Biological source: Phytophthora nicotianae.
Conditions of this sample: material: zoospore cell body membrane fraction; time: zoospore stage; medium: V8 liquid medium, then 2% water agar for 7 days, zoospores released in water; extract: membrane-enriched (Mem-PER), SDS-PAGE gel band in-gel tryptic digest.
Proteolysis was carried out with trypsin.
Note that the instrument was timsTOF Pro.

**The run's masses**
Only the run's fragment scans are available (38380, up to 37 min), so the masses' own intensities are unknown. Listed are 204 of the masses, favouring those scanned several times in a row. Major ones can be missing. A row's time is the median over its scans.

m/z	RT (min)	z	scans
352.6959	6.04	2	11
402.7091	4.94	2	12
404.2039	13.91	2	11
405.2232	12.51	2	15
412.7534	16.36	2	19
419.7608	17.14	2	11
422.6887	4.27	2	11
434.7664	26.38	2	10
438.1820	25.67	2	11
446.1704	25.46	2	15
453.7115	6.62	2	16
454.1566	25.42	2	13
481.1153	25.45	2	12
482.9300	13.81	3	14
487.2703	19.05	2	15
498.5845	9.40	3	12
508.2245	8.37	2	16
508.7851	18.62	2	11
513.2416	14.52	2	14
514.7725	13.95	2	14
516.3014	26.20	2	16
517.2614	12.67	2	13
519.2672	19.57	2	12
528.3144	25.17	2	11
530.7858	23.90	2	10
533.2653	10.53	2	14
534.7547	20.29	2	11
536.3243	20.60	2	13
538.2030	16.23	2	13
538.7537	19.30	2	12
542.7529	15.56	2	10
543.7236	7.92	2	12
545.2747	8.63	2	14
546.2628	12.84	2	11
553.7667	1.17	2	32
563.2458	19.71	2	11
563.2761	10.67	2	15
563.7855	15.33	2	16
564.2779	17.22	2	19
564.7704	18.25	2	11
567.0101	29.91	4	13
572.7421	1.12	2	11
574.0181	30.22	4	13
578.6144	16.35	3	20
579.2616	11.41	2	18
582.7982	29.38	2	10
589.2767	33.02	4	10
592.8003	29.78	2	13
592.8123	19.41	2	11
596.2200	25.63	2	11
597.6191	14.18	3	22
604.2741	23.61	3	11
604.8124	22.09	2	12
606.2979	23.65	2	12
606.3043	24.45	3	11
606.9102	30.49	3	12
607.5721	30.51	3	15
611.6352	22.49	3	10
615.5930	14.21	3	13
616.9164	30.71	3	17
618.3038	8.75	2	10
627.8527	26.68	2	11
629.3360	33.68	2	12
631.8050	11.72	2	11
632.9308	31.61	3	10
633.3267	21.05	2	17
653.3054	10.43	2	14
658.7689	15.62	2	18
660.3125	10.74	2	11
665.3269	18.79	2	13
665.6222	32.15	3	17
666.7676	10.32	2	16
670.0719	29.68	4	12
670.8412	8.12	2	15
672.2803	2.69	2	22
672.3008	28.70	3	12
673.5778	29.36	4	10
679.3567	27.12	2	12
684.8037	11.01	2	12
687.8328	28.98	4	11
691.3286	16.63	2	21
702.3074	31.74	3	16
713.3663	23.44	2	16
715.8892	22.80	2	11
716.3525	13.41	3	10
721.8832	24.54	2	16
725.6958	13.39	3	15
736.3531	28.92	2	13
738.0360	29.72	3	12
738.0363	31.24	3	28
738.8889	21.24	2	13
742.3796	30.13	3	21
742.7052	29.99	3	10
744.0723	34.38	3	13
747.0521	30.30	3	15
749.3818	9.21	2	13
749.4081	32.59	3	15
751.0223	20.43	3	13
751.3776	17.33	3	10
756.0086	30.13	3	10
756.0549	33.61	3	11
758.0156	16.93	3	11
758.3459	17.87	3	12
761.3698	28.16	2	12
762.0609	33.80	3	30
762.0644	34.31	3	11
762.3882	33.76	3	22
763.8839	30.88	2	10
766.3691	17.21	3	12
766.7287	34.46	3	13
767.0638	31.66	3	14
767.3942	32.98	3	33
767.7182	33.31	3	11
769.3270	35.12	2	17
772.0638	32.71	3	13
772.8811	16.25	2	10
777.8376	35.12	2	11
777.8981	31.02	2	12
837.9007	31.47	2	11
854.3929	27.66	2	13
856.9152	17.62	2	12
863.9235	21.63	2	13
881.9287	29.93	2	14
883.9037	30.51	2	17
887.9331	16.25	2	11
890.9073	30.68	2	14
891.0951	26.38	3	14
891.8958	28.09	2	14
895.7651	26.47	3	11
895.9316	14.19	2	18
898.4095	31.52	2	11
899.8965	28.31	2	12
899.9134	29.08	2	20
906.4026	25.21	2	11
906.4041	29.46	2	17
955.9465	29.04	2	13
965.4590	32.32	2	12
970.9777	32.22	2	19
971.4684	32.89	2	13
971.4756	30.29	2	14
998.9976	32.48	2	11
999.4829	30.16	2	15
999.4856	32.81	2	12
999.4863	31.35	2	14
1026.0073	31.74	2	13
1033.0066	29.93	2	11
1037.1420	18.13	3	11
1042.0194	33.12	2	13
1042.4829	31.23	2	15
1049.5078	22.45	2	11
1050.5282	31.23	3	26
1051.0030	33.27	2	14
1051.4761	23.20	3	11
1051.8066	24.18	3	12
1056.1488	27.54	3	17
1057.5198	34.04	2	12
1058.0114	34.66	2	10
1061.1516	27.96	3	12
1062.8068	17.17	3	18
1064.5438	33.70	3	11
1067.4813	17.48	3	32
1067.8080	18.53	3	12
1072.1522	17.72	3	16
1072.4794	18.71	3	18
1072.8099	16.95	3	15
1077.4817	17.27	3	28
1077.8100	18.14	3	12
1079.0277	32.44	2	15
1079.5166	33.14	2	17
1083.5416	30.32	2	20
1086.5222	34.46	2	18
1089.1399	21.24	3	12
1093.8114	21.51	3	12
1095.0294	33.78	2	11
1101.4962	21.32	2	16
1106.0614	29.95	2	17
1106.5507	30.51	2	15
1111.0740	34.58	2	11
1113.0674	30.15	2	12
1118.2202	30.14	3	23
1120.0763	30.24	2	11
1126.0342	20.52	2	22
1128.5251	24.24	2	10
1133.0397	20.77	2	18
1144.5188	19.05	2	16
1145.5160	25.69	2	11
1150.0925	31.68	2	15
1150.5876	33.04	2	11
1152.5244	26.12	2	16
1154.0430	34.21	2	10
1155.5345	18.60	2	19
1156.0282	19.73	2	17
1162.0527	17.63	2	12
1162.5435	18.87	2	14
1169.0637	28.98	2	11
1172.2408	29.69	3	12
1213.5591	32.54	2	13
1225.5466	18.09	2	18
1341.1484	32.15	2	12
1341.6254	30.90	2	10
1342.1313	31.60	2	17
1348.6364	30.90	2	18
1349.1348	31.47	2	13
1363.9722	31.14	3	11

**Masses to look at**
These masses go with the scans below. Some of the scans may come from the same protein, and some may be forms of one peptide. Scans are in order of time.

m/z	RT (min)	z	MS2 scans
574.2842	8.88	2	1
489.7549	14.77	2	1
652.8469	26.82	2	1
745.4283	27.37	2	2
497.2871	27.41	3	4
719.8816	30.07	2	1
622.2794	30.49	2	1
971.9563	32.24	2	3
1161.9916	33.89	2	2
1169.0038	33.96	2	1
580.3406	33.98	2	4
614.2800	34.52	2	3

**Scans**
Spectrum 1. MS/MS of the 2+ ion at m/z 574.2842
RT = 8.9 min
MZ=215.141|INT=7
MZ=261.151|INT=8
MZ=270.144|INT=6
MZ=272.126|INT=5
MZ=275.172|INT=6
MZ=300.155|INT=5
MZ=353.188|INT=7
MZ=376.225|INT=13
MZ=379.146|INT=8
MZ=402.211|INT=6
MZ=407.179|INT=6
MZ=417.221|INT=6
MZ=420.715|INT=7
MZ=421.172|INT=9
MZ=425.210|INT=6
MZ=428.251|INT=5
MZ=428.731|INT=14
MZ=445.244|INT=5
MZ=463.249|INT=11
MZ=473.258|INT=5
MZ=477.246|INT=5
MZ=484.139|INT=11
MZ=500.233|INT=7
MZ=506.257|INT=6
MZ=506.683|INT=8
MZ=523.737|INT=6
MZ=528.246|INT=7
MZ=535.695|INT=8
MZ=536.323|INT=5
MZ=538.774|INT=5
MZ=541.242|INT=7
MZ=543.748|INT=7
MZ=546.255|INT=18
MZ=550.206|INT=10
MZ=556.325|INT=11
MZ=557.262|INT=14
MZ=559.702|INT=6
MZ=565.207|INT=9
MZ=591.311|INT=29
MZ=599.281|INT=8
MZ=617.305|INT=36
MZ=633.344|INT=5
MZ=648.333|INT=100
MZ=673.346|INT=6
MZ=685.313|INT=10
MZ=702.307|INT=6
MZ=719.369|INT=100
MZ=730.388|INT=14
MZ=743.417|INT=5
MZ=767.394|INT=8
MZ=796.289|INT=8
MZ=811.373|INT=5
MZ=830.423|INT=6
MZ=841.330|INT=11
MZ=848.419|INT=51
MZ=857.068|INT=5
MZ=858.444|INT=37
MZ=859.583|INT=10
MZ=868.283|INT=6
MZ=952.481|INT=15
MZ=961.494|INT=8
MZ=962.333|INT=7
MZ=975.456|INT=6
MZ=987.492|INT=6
Match: ADLEAGGASTAGK
Posterior probability: 99%
From: Glutamine amidotransferase domain-containing protein (L914_13483, W2GEL4)
Identified fragments: [(719.369, "y9"), (648.333, "y8"), (848.419, "y10"), (591.311, "y7"), (557.262, "b6"), (376.225, "y4"), (463.249, "y5"), (685.313, "b8"), (961.494, "y11"), (500.233, "b5"), (275.172, "y3"), (538.774, "y12(2+)"), (300.155, "b3"), (445.244, "y5-H2O")]

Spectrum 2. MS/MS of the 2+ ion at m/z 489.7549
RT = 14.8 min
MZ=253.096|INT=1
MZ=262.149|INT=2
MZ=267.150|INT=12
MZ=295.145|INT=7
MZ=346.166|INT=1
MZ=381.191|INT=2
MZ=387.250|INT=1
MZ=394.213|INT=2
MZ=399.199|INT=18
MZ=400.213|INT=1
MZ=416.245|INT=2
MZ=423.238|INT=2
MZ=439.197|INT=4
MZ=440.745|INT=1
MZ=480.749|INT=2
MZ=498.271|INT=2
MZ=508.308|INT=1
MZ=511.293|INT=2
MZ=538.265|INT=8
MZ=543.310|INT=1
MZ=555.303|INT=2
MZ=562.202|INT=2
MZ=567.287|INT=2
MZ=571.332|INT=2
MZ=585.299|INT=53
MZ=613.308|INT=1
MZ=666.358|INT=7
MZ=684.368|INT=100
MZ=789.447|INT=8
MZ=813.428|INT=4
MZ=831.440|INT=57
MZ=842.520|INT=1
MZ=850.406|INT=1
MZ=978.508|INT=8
Match: FFVSVHDK
Posterior probability: 99%
From: Clathrin heavy chain (L915_08423, W2GVQ7)
Identified fragments: [(684.368, "y6"), (831.440, "y7"), (585.299, "y5"), (399.199, "y3"), (267.150, "a2"), (978.508, "parent"), (295.145, "b2"), (666.358, "y6-H2O"), (813.428, "y7-H2O"), (439.197, "internal-SVHD"), (423.238, "internal-VSVH"), (498.271, "y4"), (394.213, "b3"), (381.191, "y3-H2O"), (567.287, "y5-H2O"), (480.749, "parent-H2O(2+)")]

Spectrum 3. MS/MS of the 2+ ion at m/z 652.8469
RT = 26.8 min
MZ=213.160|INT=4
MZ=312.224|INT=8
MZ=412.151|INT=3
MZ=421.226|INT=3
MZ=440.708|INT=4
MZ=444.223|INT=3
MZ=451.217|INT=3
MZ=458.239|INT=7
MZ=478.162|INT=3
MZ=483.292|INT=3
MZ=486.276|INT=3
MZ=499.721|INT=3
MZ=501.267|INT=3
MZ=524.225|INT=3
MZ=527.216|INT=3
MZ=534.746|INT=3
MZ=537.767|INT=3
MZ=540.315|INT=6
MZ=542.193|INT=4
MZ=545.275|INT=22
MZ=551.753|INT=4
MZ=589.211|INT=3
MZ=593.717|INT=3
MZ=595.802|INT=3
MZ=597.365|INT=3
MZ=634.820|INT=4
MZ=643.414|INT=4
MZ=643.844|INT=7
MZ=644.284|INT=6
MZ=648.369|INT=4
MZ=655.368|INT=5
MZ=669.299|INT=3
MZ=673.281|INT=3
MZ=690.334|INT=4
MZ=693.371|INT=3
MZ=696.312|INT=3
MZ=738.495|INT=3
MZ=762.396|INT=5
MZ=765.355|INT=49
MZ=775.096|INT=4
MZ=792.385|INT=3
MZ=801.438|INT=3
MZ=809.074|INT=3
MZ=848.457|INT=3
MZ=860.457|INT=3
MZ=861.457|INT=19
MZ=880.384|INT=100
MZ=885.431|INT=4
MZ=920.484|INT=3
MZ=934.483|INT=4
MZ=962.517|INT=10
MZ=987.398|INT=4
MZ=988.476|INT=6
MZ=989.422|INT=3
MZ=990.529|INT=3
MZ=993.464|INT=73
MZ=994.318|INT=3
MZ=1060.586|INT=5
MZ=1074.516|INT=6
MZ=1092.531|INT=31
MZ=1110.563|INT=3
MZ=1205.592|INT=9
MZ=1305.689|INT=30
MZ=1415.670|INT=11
Match: VLVIDGYSPEGR
Posterior probability: 99%
From: Glutamine amidotransferase domain-containing protein (L914_13483, W2GEL4)
Identified fragments: [(880.384, "y8"), (993.464, "y9"), (765.355, "y7"), (1092.531, "y10"), (545.275, "y5"), (1205.592, "y11"), (312.224, "b3"), (643.844, "parent-H2O(2+)"), (458.239, "y4"), (1074.516, "y10-H2O"), (213.160, "b2"), (690.334, "y6-H2O"), (537.767, "y10-H2O(2+)"), (597.365, "b6")]

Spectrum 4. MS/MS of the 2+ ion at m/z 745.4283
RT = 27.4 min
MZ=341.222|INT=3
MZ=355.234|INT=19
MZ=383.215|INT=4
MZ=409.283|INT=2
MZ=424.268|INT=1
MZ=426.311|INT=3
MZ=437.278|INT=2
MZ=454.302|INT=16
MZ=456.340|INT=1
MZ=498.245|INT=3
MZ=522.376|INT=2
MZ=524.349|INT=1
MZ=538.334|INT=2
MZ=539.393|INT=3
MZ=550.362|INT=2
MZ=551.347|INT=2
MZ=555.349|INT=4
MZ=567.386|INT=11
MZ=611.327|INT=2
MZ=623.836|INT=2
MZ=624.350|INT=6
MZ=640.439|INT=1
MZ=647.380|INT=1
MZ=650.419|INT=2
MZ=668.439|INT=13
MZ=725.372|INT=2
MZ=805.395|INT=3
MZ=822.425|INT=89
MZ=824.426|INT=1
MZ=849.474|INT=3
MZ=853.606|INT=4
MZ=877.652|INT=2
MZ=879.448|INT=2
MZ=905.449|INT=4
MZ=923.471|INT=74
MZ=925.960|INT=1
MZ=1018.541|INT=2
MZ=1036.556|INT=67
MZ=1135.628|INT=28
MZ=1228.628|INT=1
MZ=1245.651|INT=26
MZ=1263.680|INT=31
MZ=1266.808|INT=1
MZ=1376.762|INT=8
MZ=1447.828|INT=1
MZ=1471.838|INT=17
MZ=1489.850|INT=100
Match: LLQVLTPNLDHAR
Posterior probability: 99%
From: Clathrin heavy chain (L915_08423, W2GVQ7)
Identified fragments: [(1489.850, "parent"), (822.425, "y7"), (923.471, "y8"), (1036.556, "y9"), (1263.680, "y11"), (1135.628, "y10"), (355.234, "b3"), (454.302, "b4"), (668.439, "b6"), (567.386, "b5"), (1376.762, "y12"), (383.215, "y3"), (905.449, "y8-H2O"), (539.393, "a5"), (426.311, "a4"), (498.245, "y4"), (805.395, "y7-NH3"), (611.327, "y5"), (1018.541, "y9-H2O"), (650.419, "b6-H2O"), (725.372, "y6"), (623.836, "y11-NH3(2+)"), (437.278, "b4-NH3"), (550.362, "b5-NH3"), (640.439, "a6")]

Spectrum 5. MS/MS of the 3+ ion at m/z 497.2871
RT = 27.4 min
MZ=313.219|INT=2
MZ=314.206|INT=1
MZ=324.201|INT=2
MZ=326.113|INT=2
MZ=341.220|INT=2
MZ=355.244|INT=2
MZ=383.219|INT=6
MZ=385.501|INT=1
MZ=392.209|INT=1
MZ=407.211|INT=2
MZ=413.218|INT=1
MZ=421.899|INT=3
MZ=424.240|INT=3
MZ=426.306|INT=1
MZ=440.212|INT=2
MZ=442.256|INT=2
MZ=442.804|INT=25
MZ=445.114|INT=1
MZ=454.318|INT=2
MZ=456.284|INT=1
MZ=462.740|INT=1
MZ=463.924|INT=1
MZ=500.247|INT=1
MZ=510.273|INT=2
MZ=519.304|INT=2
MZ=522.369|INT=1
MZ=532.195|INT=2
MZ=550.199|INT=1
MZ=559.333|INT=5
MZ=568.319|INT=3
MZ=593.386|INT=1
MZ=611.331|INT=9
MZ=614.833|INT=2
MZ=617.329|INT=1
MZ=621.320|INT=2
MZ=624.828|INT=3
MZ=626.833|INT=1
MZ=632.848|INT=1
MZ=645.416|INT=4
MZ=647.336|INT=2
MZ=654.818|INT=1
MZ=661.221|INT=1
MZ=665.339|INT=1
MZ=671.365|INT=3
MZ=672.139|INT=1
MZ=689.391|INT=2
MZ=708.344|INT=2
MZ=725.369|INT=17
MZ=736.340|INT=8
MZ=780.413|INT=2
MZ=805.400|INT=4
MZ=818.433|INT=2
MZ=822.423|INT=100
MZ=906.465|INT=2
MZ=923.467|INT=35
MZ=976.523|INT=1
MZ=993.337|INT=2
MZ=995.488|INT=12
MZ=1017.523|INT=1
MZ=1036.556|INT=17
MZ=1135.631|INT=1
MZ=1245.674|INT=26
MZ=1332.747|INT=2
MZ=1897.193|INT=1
Same neutral mass as scan 4, at another charge and at about the same time. Recurring here: that scan's y3, y5, y6, y7, y8, y9 and y10.
Match: LLQVLTPNLDHAR
Posterior probability: 99%
From: Clathrin heavy chain (L915_08423, W2GVQ7)
Identified fragments: [(822.423, "y7"), (923.467, "y8"), (1245.674, "y11-H2O"), (1036.556, "y9"), (725.369, "y6"), (611.331, "y5"), (383.219, "y3"), (805.400, "y7-NH3"), (421.899, "y11(3+)"), (568.319, "y10(2+)"), (510.273, "y9-NH3(2+)"), (708.344, "y6-NH3"), (906.465, "y8-NH3"), (341.220, "internal-LQV"), (1135.631, "y10")]

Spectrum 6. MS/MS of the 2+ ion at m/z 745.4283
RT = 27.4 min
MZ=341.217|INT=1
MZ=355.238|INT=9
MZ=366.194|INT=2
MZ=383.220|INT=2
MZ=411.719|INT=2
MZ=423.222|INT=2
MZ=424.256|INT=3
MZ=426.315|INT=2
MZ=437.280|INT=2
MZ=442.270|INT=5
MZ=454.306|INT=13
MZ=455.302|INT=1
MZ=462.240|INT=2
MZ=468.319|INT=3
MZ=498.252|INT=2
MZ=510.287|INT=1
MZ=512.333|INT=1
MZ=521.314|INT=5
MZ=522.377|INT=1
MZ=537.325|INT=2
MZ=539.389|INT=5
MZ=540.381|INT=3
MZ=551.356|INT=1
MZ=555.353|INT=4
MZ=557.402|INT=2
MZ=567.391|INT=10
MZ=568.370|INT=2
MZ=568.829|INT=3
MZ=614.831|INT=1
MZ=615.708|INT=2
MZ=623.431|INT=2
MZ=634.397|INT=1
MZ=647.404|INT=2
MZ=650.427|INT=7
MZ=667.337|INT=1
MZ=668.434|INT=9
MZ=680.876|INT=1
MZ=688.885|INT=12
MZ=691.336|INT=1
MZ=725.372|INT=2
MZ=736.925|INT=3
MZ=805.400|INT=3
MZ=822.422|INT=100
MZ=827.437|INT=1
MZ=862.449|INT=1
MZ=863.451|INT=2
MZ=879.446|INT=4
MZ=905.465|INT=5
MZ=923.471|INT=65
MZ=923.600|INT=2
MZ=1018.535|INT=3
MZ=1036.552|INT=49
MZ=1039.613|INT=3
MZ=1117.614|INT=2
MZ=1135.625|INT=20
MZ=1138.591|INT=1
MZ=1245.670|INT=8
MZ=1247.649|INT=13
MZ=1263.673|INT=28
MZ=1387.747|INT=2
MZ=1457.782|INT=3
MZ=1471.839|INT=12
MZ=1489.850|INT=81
The same precursor as scan 4 and at about the same time. Recurring here: that scan's b6, y3, y6, y7, y8, y9, y10 and y11.
Match: LLQVLTPNLDHAR
Posterior probability: 99%
From: Clathrin heavy chain (L915_08423, W2GVQ7)
Identified fragments: [(822.422, "y7"), (1489.850, "parent"), (923.471, "y8"), (1036.552, "y9"), (1263.673, "y11"), (1135.625, "y10"), (454.306, "b4"), (688.885, "y12(2+)"), (567.391, "b5"), (355.238, "b3"), (668.434, "b6"), (1245.670, "y11-H2O"), (650.427, "b6-H2O"), (442.270, "internal-QVLT"), (905.465, "y8-H2O"), (1018.535, "y9-H2O"), (736.925, "parent-NH3(2+)"), (805.400, "y7-NH3"), (383.220, "y3"), (437.280, "b4-NH3"), (725.372, "y6"), (366.194, "y3-NH3"), (411.719, "y7(2+)"), (1117.614, "y10-H2O"), (462.240, "y8(2+)"), (341.217, "internal-LQV")]

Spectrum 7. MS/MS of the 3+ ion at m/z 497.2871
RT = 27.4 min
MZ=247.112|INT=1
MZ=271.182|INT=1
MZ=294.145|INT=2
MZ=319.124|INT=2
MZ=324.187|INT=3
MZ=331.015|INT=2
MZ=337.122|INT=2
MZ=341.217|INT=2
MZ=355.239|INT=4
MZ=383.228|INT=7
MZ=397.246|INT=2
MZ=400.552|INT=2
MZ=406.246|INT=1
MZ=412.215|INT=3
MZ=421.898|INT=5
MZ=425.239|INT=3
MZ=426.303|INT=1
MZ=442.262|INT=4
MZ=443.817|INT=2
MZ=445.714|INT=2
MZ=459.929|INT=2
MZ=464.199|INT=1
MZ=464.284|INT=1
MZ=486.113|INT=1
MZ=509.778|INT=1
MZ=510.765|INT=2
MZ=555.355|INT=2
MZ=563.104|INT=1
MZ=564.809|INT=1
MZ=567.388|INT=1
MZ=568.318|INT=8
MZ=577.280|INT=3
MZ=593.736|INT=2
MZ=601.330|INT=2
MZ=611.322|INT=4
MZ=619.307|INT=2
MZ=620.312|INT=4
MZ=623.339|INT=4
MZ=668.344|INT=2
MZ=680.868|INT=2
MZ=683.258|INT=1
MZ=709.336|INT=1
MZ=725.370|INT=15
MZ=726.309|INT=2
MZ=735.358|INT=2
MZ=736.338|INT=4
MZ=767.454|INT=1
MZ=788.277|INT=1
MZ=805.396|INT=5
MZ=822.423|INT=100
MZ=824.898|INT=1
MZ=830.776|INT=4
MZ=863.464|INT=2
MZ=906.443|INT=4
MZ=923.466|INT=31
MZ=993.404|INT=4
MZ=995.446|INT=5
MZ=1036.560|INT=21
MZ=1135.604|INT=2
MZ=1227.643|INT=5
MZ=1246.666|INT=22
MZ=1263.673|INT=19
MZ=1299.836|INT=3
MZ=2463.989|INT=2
Same precursor as scan 5 and at about the same time. The peaks in common include that scan's y5, y6, y7, y8, y9, y10(2+) and y11(3+).
Match: LLQVLTPNLDHAR
Posterior probability: 99%
From: Clathrin heavy chain (L915_08423, W2GVQ7)
Identified fragments: [(822.423, "y7"), (923.466, "y8"), (1246.666, "y11-NH3"), (1036.560, "y9"), (1263.673, "y11"), (725.370, "y6"), (568.318, "y10(2+)"), (421.898, "y11(3+)"), (805.396, "y7-NH3"), (355.239, "b3"), (623.339, "y11-H2O(2+)"), (611.322, "y5"), (906.443, "y8-NH3"), (1135.604, "y10"), (341.217, "internal-LQV"), (509.778, "y9-H2O(2+)"), (567.388, "b5")]

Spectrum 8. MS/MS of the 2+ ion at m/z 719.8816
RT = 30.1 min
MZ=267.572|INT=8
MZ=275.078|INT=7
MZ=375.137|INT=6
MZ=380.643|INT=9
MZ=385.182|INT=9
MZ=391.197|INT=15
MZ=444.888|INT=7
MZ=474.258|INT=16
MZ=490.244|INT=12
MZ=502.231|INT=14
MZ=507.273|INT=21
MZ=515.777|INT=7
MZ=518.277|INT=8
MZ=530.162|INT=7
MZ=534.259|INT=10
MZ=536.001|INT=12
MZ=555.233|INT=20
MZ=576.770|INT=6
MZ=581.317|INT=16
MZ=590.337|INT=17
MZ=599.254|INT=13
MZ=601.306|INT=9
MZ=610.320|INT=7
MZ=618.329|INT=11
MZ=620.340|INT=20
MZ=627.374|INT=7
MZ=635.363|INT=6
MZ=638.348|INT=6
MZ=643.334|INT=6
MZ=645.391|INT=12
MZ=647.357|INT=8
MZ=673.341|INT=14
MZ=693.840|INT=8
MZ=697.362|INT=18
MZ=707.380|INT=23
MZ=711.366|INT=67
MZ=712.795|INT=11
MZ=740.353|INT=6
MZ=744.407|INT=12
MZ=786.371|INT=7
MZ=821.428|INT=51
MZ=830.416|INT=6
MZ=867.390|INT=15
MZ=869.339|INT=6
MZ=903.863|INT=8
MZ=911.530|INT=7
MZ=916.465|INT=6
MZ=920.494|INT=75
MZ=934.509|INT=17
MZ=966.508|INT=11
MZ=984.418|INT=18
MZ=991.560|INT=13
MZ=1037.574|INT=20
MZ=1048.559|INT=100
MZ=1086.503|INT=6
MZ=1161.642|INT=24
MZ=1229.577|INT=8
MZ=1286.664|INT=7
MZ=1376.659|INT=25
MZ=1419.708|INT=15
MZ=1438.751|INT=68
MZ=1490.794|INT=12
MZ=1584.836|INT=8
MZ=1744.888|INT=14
Match: YNLGAVNSINFAR
Posterior probability: 99%
From: Necrosis inducing protein NPP1 type (AM587_10006064, W2HPT2)
Identified fragments: [(1048.559, "y10"), (920.494, "y8"), (1438.751, "parent"), (711.366, "parent-NH3(2+)"), (821.428, "y7"), (1161.642, "y11"), (707.380, "y6"), (507.273, "y4"), (620.340, "y5"), (581.317, "y11(2+)"), (391.197, "b3"), (502.231, "b5-NH3"), (490.244, "y4-NH3"), (618.329, "b6"), (601.306, "b6-NH3"), (515.777, "y10-H2O(2+)"), (638.348, "y12(2+)")]

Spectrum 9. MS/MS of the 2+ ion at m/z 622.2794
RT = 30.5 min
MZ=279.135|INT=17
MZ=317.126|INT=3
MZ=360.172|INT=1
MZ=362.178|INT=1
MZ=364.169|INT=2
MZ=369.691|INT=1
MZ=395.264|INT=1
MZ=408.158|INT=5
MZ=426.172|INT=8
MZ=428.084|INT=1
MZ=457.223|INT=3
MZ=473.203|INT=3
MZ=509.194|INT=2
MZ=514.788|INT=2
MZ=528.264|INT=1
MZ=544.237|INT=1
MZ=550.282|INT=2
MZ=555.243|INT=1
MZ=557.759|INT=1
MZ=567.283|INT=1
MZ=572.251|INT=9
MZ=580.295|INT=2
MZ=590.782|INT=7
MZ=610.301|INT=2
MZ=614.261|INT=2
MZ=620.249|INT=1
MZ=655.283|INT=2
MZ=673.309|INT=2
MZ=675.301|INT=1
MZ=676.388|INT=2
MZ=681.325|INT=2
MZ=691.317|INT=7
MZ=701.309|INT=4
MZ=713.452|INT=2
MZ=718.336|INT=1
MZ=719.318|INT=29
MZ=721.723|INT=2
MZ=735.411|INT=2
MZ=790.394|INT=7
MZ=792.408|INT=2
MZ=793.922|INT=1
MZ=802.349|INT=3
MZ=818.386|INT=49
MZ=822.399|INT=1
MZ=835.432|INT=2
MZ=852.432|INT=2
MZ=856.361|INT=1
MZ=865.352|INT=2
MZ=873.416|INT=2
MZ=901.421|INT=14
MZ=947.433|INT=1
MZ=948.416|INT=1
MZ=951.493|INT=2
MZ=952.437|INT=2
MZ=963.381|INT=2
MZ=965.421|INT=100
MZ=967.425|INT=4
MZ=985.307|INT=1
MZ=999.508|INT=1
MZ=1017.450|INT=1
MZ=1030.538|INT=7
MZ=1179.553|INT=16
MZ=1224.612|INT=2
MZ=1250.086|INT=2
Match: HGYVDFVM[Oxidation]PY
Posterior probability: 99%
From: Clathrin heavy chain (L915_08423, W2GVQ7)
Identified fragments: [(965.421, "b8"), (818.386, "b7"), (719.318, "b6"), (279.135, "y2"), (901.421, "b8-CH4SO"), (572.251, "b5"), (426.172, "y3"), (790.394, "a7"), (408.158, "y3-H2O"), (701.309, "b6-H2O"), (457.223, "b4")]

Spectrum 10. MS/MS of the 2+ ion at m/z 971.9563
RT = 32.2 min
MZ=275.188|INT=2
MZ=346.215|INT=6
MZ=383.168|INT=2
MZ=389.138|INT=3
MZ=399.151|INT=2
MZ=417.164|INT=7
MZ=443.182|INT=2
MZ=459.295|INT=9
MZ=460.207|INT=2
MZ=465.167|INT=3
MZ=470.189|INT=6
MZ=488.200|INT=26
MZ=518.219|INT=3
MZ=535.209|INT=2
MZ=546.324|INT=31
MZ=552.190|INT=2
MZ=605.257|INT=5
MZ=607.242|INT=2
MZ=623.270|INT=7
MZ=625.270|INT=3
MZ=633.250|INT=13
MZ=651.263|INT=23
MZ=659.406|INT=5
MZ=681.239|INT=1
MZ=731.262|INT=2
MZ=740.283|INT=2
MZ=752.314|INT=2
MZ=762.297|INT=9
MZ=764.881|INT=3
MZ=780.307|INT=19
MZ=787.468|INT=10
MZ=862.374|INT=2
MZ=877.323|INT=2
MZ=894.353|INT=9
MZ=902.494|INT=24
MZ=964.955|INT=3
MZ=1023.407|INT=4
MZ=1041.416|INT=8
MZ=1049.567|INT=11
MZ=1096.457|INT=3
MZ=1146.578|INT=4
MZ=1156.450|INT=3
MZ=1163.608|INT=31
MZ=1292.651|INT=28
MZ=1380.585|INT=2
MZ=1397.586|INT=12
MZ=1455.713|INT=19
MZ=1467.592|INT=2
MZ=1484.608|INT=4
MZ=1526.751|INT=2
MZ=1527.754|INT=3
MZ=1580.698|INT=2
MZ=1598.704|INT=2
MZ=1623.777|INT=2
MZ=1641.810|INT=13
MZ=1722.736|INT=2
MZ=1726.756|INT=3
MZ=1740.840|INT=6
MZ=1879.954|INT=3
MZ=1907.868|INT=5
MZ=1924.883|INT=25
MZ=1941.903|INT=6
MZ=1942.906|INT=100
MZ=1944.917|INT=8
Match: DSVDAYENFDQISLAQK
Posterior probability: 99%
From: Clathrin heavy chain (L915_08423, W2GVQ7)
Identified fragments: [(1942.906, "parent"), (1163.608, "y10"), (546.324, "y5"), (1292.651, "y11"), (488.200, "b5"), (902.494, "y8"), (651.263, "b6"), (780.307, "b7"), (1455.713, "y12"), (633.250, "b6-H2O"), (1397.586, "b12"), (1049.567, "y9"), (787.468, "y7"), (894.353, "b8"), (762.297, "b7-H2O"), (459.295, "y4"), (1041.416, "b9"), (417.164, "b4"), (623.270, "a6"), (1740.840, "y15"), (470.189, "b5-H2O"), (659.406, "y6"), (1146.578, "y10-NH3"), (1484.608, "b13"), (1023.407, "b9-H2O"), (1156.450, "b10"), (1527.754, "y13 M+1"), (752.314, "a7"), (460.207, "a5"), (1526.751, "y13"), (399.151, "b4-H2O"), (1467.592, "b13-NH3"), (1623.777, "y14-H2O"), (877.323, "b8-NH3")]

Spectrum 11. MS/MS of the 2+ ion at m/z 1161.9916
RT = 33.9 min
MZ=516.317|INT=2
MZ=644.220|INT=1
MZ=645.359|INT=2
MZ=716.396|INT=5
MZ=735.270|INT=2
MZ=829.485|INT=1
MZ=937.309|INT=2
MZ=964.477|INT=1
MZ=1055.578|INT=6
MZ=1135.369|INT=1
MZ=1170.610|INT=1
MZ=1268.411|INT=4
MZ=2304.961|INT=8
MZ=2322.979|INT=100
Match: DC[Carbamidomethyl]IDC[Carbamidomethyl]ASDSEDPELAEDILR
Posterior probability: 90%
From: Clathrin heavy chain (L915_08423, W2GVQ7)
Identified fragments: [(2322.979, "parent"), (1055.578, "y9"), (716.396, "y6"), (1268.411, "b11"), (516.317, "y4"), (645.359, "y5"), (937.309, "b8"), (1170.610, "y10"), (829.485, "y7"), (1135.369, "b10-H2O")]

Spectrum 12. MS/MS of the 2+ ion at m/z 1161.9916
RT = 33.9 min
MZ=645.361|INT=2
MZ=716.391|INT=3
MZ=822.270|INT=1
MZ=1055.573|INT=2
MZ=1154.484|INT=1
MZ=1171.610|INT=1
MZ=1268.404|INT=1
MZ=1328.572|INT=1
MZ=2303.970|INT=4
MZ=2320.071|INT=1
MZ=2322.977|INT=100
Same precursor as scan 11 and at about the same time. The peaks in common include that scan's b11, y5, y6 and y9.
Match: DC[Carbamidomethyl]IDC[Carbamidomethyl]ASDSEDPELAEDILR
Posterior probability: 60%
Competing matches: other - 40%
From: Clathrin heavy chain (L915_08423, W2GVQ7), if the peptide is right
Identified fragments: [(2322.977, "parent"), (716.391, "y6"), (1055.573, "y9"), (645.361, "y5"), (822.270, "b7"), (1268.404, "b11")]

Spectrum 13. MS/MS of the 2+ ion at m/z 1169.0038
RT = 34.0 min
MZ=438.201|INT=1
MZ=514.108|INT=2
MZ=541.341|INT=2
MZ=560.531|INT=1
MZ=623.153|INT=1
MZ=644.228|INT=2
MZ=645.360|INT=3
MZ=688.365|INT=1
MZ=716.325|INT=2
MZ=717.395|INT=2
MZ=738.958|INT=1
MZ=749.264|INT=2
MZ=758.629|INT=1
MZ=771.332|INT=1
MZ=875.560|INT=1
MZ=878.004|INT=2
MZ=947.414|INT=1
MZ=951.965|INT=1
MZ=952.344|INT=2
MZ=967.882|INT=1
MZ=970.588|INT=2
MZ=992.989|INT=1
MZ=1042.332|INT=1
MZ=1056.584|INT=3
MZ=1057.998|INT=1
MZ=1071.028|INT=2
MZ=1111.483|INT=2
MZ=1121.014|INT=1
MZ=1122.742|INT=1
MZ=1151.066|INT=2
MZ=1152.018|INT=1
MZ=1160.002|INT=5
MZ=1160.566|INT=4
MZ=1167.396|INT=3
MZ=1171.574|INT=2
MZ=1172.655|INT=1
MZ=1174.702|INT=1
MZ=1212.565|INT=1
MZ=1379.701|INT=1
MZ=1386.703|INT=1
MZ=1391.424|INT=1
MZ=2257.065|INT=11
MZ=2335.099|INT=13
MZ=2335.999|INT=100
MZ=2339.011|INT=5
Match: unidentified

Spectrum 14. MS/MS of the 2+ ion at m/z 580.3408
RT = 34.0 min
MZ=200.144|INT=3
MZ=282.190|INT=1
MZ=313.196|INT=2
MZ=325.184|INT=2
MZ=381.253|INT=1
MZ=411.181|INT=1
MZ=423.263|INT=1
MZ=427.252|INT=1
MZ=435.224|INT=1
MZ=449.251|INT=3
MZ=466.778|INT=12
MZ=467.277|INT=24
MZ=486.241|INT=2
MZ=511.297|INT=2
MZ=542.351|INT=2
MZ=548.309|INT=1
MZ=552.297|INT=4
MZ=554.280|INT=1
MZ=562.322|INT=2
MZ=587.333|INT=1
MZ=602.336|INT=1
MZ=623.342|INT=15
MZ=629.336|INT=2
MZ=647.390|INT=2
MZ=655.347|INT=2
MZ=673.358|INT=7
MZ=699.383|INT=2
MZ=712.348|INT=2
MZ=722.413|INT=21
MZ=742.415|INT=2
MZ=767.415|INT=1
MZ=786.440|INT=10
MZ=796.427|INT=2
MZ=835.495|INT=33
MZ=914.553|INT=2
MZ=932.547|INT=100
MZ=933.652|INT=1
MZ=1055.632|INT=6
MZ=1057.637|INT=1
Match: NLPLVAEYLK
Posterior probability: 99%
From: Clathrin heavy chain (L915_08423, W2GVQ7)
Identified fragments: [(932.547, "y8"), (835.495, "y7"), (722.413, "y6"), (623.342, "y5"), (466.778, "y8(2+)"), (673.358, "internal-PLVAEY"), (552.297, "y4"), (325.184, "b3"), (423.263, "y3"), (381.253, "internal-PLVA")]

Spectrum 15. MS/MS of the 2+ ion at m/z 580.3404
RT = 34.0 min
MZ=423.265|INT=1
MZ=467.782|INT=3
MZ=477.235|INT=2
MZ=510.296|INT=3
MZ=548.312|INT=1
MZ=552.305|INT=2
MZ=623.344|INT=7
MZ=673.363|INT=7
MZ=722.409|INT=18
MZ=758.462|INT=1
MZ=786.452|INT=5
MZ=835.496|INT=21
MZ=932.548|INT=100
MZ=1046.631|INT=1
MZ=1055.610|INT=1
The same precursor as scan 14 and at about the same time. The peaks in common include that scan's y3, y4, y5, y6, y7 and y8.
Match: NLPLVAEYLK
Posterior probability: 99%
From: Clathrin heavy chain (L915_08423, W2GVQ7)
Identified fragments: [(932.548, "y8"), (835.496, "y7"), (722.409, "y6"), (673.363, "internal-PLVAEY"), (623.344, "y5"), (510.296, "internal-PLVAE"), (477.235, "internal-AEYL"), (552.305, "y4"), (423.265, "y3")]

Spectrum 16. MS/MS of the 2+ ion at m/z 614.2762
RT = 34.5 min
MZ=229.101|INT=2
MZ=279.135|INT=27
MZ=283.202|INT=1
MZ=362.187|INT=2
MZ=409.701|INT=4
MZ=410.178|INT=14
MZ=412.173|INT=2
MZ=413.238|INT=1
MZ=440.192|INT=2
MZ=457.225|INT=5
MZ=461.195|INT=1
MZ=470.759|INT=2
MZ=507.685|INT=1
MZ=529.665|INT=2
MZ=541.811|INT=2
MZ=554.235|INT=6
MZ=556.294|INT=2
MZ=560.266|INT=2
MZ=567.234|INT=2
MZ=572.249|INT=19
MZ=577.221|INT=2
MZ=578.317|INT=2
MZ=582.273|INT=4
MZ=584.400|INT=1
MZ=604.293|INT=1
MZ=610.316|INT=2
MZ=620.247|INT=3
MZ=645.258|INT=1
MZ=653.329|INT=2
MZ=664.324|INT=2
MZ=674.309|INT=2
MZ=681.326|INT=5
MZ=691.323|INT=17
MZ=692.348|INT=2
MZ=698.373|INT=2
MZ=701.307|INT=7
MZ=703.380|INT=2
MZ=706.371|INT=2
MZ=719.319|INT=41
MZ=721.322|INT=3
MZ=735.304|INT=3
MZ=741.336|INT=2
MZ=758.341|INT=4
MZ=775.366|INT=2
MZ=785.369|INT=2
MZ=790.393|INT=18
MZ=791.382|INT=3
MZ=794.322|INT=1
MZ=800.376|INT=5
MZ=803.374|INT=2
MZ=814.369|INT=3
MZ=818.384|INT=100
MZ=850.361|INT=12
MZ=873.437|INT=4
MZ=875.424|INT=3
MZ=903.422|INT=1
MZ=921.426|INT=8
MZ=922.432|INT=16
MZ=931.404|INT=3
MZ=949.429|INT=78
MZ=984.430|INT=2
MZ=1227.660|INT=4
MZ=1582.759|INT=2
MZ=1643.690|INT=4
Compared with scan 9, the neutral mass is about 16.01 Da lighter. Shared peaks include scan 9's b4, b5, b6, b7 and y2. Moved by the same mass: that scan's b8 to 949.429.
Match: HGYVDFVMPY
Posterior probability: 99%
From: Clathrin heavy chain (L915_08423, W2GVQ7)
Identified fragments: [(818.384, "b7"), (949.429, "b8"), (719.319, "b6"), (279.135, "y2"), (572.249, "b5"), (790.393, "a7"), (691.323, "a6"), (410.178, "y3"), (701.307, "b6-H2O"), (554.235, "b5-H2O"), (457.225, "b4"), (800.376, "b7-H2O"), (409.701, "b7(2+)"), (931.404, "b8-H2O"), (229.101, "internal-MP")]

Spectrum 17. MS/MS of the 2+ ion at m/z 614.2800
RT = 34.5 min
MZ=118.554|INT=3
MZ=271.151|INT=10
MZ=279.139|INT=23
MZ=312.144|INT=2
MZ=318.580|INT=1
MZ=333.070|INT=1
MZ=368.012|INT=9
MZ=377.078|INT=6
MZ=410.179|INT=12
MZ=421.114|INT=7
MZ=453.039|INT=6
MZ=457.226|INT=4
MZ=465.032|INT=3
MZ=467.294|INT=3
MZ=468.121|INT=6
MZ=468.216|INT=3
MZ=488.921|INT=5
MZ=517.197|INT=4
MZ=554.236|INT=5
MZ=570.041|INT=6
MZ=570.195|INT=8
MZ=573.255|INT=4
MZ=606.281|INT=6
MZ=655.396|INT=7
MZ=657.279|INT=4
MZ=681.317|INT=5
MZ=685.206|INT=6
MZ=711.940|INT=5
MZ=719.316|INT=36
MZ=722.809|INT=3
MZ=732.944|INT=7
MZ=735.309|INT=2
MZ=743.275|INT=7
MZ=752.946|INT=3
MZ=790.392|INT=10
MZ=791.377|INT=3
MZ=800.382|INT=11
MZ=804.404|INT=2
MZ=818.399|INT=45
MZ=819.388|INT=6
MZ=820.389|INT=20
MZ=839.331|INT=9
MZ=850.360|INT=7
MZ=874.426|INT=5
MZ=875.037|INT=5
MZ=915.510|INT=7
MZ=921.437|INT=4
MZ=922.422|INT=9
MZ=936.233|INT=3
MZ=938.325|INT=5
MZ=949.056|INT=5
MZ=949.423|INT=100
The same precursor as scan 16 and at about the same time. Shared peaks include scan 16's b4, b6, b7, b8, y2 and y3.
Match: HGYVDFVMPY
Posterior probability: 60%
Competing matches: other - 40%
From: Clathrin heavy chain (L915_08423, W2GVQ7), if the peptide is right
Identified fragments: [(949.423, "b8"), (818.399, "b7"), (719.316, "b6"), (279.139, "y2"), (410.179, "y3"), (800.382, "b7-H2O"), (554.236, "b5-H2O"), (457.226, "b4"), (921.437, "a8")]

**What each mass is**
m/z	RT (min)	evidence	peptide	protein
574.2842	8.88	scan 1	ADLEAGGASTAGK	Glutamine amidotransferase domain-containing protein (W2GEL4)
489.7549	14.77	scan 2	FFVSVHDK	Clathrin heavy chain (W2GVQ7)
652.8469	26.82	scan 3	VLVIDGYSPEGR	Glutamine amidotransferase domain-containing protein (W2GEL4)
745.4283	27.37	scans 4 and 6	LLQVLTPNLDHAR	Clathrin heavy chain (W2GVQ7)
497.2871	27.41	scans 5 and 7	LLQVLTPNLDHAR	Clathrin heavy chain (W2GVQ7)
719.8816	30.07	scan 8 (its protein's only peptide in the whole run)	YNLGAVNSINFAR	Necrosis inducing protein NPP1 type (W2HPT2) (rests on one peptide)
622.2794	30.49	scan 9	HGYVDFVM[Oxidation]PY	Clathrin heavy chain (W2GVQ7)
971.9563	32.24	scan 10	DSVDAYENFDQISLAQK	Clathrin heavy chain (W2GVQ7)
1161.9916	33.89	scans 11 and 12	DC[Carbamidomethyl]IDC[Carbamidomethyl]ASDSEDPELAEDILR	Clathrin heavy chain (W2GVQ7)
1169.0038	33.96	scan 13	unassigned	-
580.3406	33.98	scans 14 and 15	NLPLVAEYLK	Clathrin heavy chain (W2GVQ7)
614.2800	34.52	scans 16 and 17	HGYVDFVMPY	Clathrin heavy chain (W2GVQ7)

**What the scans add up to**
- Scans 1 and 3: 2 peptides of Glutamine amidotransferase domain-containing protein (L914_13483, W2GEL4). These scans cover residues 31-55 of its 314 residues.
- Scans 2, 4, 5, 6, 7, 9, 10, 11, 14, 15 and 16: 6 peptides of Clathrin heavy chain (L915_08423, W2GVQ7). These scans cover residues 1437-1449, 1459-1468, 1497-1513, 1551-1578 and 1604-1613 of its 1719 residues. Scans 12 and 17 may belong here too.